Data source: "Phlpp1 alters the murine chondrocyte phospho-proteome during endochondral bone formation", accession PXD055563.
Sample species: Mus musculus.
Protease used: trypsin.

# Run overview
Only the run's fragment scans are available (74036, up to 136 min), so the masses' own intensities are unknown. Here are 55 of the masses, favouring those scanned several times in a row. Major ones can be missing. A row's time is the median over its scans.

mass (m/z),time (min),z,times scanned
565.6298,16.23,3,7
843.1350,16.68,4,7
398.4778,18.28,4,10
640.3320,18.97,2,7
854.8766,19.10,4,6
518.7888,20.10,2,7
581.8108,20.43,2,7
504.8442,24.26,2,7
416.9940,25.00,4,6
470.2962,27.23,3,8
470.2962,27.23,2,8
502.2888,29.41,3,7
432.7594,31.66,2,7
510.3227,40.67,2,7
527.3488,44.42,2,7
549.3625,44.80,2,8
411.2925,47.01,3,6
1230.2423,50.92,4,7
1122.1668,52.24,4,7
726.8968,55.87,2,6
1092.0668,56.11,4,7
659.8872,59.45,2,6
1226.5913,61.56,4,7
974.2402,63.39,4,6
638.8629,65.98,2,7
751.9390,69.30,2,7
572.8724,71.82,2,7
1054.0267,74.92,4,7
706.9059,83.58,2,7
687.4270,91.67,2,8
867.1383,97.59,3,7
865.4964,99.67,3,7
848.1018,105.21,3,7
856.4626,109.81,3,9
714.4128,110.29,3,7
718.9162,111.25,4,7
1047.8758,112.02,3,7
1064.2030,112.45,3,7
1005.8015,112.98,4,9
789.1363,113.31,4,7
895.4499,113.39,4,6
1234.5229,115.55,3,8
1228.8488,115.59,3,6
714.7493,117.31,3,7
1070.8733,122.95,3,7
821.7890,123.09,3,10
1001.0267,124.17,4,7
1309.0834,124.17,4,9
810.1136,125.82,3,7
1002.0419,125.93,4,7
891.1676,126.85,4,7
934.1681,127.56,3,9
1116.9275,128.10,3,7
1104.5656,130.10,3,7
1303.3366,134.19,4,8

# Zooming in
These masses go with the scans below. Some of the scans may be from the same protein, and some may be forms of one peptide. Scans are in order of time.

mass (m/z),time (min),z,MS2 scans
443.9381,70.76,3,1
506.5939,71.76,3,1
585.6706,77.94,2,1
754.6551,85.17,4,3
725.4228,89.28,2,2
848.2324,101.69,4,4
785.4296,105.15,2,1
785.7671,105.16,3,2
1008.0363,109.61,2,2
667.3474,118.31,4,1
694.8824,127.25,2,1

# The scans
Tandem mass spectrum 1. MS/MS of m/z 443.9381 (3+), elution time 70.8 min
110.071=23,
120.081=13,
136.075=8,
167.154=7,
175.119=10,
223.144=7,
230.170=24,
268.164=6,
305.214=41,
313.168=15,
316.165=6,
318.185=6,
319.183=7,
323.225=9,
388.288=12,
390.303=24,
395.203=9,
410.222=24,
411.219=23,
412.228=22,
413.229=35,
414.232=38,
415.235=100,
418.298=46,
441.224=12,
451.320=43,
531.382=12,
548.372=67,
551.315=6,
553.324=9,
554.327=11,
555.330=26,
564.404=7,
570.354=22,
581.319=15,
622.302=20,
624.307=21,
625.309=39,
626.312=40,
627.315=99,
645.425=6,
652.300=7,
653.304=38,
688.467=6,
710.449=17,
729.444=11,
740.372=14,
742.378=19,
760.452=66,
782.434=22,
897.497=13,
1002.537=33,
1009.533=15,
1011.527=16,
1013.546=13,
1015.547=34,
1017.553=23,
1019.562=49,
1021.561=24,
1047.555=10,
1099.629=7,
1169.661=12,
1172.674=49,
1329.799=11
Matched peaks:
cleaved tag 305.214
a(1) 390.303
b(1) 418.298
y(1) 451.320
b(2) 531.382
y(2) 548.372
b(4) 645.425
b(5) 782.434
prec 1329.799
Interpretation: [TMTpro]-ILGGDPK[TMTpro], carrying a sodium ion in place of a proton (+21.982 Da) at an undetermined site
Match confidence: 40%
Source protein: WD repeat-containing protein 1 (Wdr1, O88342), if the peptide is right

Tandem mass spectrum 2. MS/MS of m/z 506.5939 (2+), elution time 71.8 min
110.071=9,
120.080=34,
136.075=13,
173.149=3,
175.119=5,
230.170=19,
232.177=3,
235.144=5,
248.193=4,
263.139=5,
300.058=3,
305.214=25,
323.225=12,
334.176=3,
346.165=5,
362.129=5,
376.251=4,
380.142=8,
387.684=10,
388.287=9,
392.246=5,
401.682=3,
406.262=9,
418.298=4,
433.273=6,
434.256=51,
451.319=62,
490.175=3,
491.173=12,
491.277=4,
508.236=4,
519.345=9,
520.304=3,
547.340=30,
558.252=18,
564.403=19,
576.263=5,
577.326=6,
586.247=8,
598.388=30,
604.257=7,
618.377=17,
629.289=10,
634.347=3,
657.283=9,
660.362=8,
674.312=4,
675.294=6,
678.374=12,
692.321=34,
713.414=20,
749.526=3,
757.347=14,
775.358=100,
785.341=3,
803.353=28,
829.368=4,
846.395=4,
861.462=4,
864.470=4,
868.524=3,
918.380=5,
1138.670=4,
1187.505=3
Matched peaks: nothing assigned
Interpretation: none found

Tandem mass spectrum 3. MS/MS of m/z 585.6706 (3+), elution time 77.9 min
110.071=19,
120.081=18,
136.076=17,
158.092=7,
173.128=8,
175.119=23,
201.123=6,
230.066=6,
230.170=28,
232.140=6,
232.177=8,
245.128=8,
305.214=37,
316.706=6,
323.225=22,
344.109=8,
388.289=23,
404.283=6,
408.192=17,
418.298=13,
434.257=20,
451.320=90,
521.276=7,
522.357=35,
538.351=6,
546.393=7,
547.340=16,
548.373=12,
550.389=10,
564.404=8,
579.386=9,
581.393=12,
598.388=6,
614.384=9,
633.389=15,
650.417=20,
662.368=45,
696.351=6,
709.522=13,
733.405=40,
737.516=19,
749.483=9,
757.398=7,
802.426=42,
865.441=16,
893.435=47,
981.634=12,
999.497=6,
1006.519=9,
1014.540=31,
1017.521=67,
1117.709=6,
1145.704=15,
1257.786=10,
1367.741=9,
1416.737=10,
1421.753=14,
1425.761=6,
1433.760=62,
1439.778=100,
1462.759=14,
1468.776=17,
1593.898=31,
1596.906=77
Matched peaks:
cleaved tag 305.214
b(1) 434.257
y(1) 451.320
y(2) 522.357
b(2) 547.340
y(3)-NH3 633.389
y(3) 650.417
b(3) 662.368
b(4) 733.405
y(4) 749.483
a(5) 865.441
b(5) 893.435
b(6) 1006.519
Interpretation: [TMTpro]-EIDAC[Carbamidomethyl]IVQAK[TMTpro]
Match confidence: 99%
Source protein: Receptor expression-enhancing protein 4 (Reep4, Q8K072)

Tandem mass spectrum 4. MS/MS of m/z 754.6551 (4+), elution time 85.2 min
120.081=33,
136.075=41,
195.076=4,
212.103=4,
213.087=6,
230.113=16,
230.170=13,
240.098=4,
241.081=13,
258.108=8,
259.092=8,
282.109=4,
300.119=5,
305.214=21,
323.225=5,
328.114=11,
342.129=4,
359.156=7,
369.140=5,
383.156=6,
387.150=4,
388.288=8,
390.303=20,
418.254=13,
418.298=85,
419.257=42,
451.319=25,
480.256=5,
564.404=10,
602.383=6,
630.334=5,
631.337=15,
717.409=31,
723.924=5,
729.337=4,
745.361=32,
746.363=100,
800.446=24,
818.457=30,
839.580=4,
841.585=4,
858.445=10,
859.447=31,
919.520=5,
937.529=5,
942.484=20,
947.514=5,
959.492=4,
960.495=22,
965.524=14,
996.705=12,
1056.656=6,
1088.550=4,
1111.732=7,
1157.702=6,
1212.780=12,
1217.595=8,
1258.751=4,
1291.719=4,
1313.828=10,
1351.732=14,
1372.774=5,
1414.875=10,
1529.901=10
Matched peaks:
immonium F 120.081
immonium Y 136.075
int. PSD-H2O 282.109
int. PSD 300.119
cleaved tag 305.214
a(1) 390.303
b(1) 418.298
y(1) 451.319
y(2) 564.404
b(3) 602.383
b(4) 717.409
b(5)-H2O 800.446
b(5) 818.457
a(6) 937.529
b(6)-H2O 947.514
b(6) 965.524
y(3) 996.705
y(4) 1111.732
y(5) 1212.780
b(16)-H2O^2 1217.595
y(6) 1313.828
y(7) 1414.875
y(8) 1529.901
Interpretation: [TMTpro]-IPSDTFYDNEDTTTDK[TMTpro]LK[TMTpro]
Match confidence: 99%
Source protein: Dystroglycan 1 (Dag1, Q62165)

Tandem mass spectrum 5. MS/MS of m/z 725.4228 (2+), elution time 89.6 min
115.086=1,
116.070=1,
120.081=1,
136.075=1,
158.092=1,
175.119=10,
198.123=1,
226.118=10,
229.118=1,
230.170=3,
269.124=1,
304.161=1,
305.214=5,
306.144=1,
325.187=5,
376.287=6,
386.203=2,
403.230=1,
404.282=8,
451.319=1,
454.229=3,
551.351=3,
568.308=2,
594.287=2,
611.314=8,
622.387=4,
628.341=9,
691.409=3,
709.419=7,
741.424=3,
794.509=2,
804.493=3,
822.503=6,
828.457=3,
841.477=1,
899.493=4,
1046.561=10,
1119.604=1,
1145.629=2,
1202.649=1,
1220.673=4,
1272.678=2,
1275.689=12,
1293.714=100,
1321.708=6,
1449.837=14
Matched peaks:
immonium F 120.081
y(1)-NH3 158.092
y(1) 175.119
y(2) 304.161
cleaved tag 305.214
int. FAS 306.144
int. PQV 325.187
a(1) 376.287
y(3)-NH3 386.203
y(3) 403.230
b(1) 404.282
int. PQVE 454.229
b(2) 551.351
y(5)-NH3 611.314
b(3) 622.387
y(5) 628.341
b(4)-H2O 691.409
b(4) 709.419
y(6) 741.424
a(5) 794.509
b(5)-H2O 804.493
b(5) 822.503
y(7) 828.457
y(8) 899.493
y(9) 1046.561
prec 1449.837
Interpretation: [TMTpro]-VFASLPQVER
Match confidence: 99%
Source protein: WD repeat-containing protein 1 (Wdr1, O88342)

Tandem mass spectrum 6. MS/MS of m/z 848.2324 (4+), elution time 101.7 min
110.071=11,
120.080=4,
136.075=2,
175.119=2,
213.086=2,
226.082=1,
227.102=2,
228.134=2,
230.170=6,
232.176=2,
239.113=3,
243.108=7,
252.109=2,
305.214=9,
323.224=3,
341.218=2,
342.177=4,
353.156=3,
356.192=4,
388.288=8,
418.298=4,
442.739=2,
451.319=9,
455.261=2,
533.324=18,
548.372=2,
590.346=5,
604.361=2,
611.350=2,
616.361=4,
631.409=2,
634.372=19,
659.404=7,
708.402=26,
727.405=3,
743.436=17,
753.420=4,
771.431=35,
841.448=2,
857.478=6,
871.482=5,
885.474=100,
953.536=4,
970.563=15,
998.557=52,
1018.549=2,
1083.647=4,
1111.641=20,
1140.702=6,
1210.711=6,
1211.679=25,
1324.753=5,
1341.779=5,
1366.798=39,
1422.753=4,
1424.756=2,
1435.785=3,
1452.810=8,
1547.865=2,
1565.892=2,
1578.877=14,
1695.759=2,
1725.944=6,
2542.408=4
Matched peaks:
immonium H 110.071
immonium F 120.080
int. PD 213.086
int. PE 227.102
int. NI 228.134
int. TH 239.113
int. NQ 243.108
int. HN 252.109
cleaved tag 305.214
int. NII 341.218
int. VNQ 342.177
int. THN 353.156
int. NQL 356.192
b(1) 418.298
y(1) 451.319
int. IVNQ 455.261
b(2) 533.324
y(2) 611.350
b(3)-H2O 616.361
b(3) 634.372
int. PEK[TMTpro] 659.404
y(3) 708.402
y(13)^3 727.405
a(4) 743.436
b(4)-H2O 753.420
b(4) 771.431
a(5) 857.478
int. PDPEK[TMTpro] 871.482
b(5) 885.474
a(6) 970.563
b(6) 998.557
a(7) 1083.647
b(7) 1111.641
y(4) 1140.702
b(8) 1210.711
b(9) 1324.753
y(6) 1366.798
b(10)-NH3 1435.785
b(10) 1452.810
b(11) 1565.892
y(8) 1578.877
y(9) 1725.944
Interpretation: [TMTpro]-IDTHNIIVNQLVFPDPEK[TMTpro]PC[Carbamidomethyl]K[TMTpro]
Match confidence: 99%
Source protein: ATPase GET3 (Get3, O54984)

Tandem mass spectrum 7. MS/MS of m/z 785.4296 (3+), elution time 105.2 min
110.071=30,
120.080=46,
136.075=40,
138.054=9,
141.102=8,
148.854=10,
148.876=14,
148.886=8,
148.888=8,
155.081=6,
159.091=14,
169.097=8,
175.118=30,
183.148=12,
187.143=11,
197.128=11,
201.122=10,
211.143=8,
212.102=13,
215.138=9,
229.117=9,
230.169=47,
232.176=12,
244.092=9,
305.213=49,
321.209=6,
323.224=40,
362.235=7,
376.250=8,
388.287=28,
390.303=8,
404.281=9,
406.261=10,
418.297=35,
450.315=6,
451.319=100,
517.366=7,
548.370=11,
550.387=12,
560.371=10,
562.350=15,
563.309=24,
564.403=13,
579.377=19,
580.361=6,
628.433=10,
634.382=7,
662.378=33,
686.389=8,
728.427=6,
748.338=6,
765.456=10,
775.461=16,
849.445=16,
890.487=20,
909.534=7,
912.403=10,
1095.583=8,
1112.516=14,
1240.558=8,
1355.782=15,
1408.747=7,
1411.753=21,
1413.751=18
Matched peaks:
immonium W 159.091
cleaved tag 305.213
b(1) 362.235
y(1) 451.319
y(2)-NH3 562.350
b(3) 563.309
y(2) 579.377
a(4) 634.382
b(4) 662.378
y(3) 765.456
b(5) 775.461
b(6) 890.487
y(6) 1095.583
Interpretation: [TMTpro]-GSNVLDQQLGC[Carbamidomethyl]LWQK[TMTpro]
Match confidence: 99%
Source protein: WD repeat-containing protein 1 (Wdr1, O88342)

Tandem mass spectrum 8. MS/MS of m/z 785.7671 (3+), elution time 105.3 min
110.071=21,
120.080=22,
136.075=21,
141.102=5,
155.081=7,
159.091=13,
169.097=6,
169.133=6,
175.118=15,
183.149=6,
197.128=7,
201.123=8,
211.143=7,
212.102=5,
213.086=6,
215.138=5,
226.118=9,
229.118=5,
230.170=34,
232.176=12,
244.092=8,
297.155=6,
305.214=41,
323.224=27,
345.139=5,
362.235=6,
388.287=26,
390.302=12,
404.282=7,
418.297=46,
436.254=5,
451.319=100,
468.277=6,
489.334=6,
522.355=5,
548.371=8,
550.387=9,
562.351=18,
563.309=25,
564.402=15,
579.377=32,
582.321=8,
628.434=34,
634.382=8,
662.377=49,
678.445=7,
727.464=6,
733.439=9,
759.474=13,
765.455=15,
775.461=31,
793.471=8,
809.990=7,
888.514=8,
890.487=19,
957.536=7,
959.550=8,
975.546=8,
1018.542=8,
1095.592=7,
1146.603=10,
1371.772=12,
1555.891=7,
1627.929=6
Matched peaks:
immonium W 159.091
cleaved tag 305.214
b(1) 362.235
y(1) 451.319
y(2)-NH3 562.351
b(3) 563.309
y(2) 579.377
a(4) 634.382
b(4) 662.377
y(3) 765.455
b(5) 775.461
b(6) 890.487
b(7) 1018.542
y(6) 1095.592
b(8) 1146.603
Interpretation: [TMTpro]-GSNVLDQQLGC[Carbamidomethyl]LWQK[TMTpro] isolated at M+1
Match confidence: 99%
Source protein: WD repeat-containing protein 1 (Wdr1, O88342)

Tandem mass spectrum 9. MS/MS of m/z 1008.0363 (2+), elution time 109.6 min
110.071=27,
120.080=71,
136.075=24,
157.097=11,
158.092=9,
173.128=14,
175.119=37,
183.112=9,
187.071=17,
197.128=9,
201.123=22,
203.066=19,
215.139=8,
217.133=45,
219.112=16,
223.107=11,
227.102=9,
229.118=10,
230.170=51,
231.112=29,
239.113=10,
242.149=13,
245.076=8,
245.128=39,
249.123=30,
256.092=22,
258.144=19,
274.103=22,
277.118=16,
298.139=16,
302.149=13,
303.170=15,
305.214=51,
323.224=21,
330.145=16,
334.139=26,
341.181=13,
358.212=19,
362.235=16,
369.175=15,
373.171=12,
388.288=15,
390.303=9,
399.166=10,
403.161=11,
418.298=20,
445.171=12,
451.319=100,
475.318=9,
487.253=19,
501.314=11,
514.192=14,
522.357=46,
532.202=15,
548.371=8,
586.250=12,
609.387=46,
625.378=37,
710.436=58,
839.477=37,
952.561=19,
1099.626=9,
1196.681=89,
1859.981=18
Matched peaks:
immonium F 120.080
a(2) 249.123
int. ADS-H2O 256.092
int. SLG 258.144
int. ADS 274.103
b(2) 277.118
cleaved tag 305.214
b(3)-H2O 330.145
int. FAD 334.139
int. PFL 358.212
int. DSLG 373.171
b(4)-H2O 445.171
y(1) 451.319
int. PFLE 487.253
y(2) 522.357
b(5)-H2O 532.202
y(3) 609.387
y(4) 710.436
y(5) 839.477
y(6) 952.561
y(7) 1099.626
y(8) 1196.681
Interpretation: EFADSLGVPFLETSAK[TMTpro]
Match confidence: 99%
Source protein: Ras-related protein Rab-1B (Rab1b, Q9D1G1)

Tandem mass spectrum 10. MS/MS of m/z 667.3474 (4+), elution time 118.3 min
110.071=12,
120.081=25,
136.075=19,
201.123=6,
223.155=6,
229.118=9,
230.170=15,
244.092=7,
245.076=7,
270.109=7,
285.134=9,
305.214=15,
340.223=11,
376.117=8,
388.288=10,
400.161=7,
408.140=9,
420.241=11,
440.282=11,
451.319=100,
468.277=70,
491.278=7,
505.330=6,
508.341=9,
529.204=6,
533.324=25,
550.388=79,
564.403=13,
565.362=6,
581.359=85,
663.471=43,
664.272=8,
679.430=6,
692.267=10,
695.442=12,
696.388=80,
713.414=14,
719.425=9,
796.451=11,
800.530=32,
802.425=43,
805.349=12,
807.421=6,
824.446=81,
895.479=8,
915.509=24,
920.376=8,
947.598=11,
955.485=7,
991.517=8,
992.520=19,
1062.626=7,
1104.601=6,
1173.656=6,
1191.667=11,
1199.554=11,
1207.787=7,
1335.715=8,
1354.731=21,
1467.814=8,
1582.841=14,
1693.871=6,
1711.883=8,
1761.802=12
Matched peaks:
immonium H 110.071
immonium F 120.081
immonium Y 136.075
int. LD-CO 201.123
int. LD 229.118
int. DQ 244.092
int. ED 245.076
int. FH 285.134
cleaved tag 305.214
int. MED 376.117
int. DFH 400.161
int. YED 408.140
a(1) 440.282
y(1) 451.319
b(1) 468.277
int. EDFH 529.204
y(2) 550.388
b(2) 581.359
y(3) 663.471
b(3) 696.388
a(4) 796.451
y(4) 800.530
b(4)-NH3 807.421
b(4) 824.446
y(5) 947.598
b(5) 955.485
y(6) 1062.626
y(7)-H2O 1173.656
y(7) 1191.667
b(7) 1199.554
y(8) 1354.731
y(9) 1467.814
y(10) 1582.841
y(11)-H2O 1693.871
y(11) 1711.883
Interpretation: [TMTpro]-YLDQMEDLYEDFHIVK[TMTpro]
Match confidence: 99%
Source protein: ATPase GET3 (Get3, O54984)

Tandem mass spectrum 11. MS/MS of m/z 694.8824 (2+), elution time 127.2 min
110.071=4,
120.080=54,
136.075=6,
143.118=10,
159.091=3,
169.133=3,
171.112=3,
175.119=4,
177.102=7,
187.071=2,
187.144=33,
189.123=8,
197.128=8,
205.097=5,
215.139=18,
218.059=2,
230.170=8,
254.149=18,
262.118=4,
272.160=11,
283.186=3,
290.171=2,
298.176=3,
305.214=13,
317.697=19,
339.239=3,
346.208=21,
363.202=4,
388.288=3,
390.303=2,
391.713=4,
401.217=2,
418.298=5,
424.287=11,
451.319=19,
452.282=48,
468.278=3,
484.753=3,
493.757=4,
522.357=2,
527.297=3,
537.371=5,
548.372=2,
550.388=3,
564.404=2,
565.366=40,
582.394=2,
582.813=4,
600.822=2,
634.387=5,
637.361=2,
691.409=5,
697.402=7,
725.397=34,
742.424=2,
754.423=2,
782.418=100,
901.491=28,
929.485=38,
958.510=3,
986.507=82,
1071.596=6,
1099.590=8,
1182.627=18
Matched peaks:
immonium F 120.080
y(2)-H2O 171.112
int. GF-CO 177.102
int. LT-CO 187.144
y(2) 189.123
int. LT-H2O 197.128
int. GF 205.097
int. LT 215.139
int. C[Carbamidomethyl]G 218.059
int. GFG 262.118
y(3)-H2O 272.160
y(3) 290.171
cleaved tag 305.214
a(1) 424.287
b(1) 452.282
a(2) 537.371
b(2) 565.366
a(3) 697.402
b(3) 725.397
a(4) 754.423
b(4) 782.418
a(5) 901.491
b(5) 929.485
a(6) 958.510
b(6) 986.507
a(7) 1071.596
b(7) 1099.590
b(8)-H2O 1182.627
Interpretation: [TMTpro]-FLC[Carbamidomethyl]GFGLTIG
Match confidence: 99%
Source protein: Mitochondrial import receptor subunit TOM40 homolog (Tomm40, Q9QYA2)

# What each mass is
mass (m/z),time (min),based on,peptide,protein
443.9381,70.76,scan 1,"[TMTpro]-ILGGDPK[TMTpro], carrying a sodium ion in place of a proton (+21.982 Da) at an undetermined site (only a guess)","Wdr1, if the peptide is right"
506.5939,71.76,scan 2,unknown,-
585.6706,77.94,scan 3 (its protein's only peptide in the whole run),[TMTpro]-EIDAC[Carbamidomethyl]IVQAK[TMTpro],Reep4 (rests on one peptide)
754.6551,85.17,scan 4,[TMTpro]-IPSDTFYDNEDTTTDK[TMTpro]LK[TMTpro],Dag1
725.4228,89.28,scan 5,[TMTpro]-VFASLPQVER,Wdr1
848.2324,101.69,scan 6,[TMTpro]-IDTHNIIVNQLVFPDPEK[TMTpro]PC[Carbamidomethyl]K[TMTpro],Get3
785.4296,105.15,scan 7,[TMTpro]-GSNVLDQQLGC[Carbamidomethyl]LWQK[TMTpro],Wdr1
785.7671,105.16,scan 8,[TMTpro]-GSNVLDQQLGC[Carbamidomethyl]LWQK[TMTpro] isolated at M+1,Wdr1
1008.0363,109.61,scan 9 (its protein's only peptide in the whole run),EFADSLGVPFLETSAK[TMTpro],Rab1b (rests on one peptide)
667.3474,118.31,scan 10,[TMTpro]-YLDQMEDLYEDFHIVK[TMTpro],Get3
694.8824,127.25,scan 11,[TMTpro]-FLC[Carbamidomethyl]GFGLTIG,Tomm40

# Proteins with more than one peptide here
- Scans 5, 7 and 8: 2 peptides of WD repeat-containing protein 1 (Wdr1, O88342). These scans cover residues 8-17 and 275-289 of its 606 residues. Scan 1 may belong here too.
- Scans 6 and 10: 2 peptides of ATPase GET3 (Get3, O54984). These scans cover residues 270-290 and 302-317 of its 348 residues.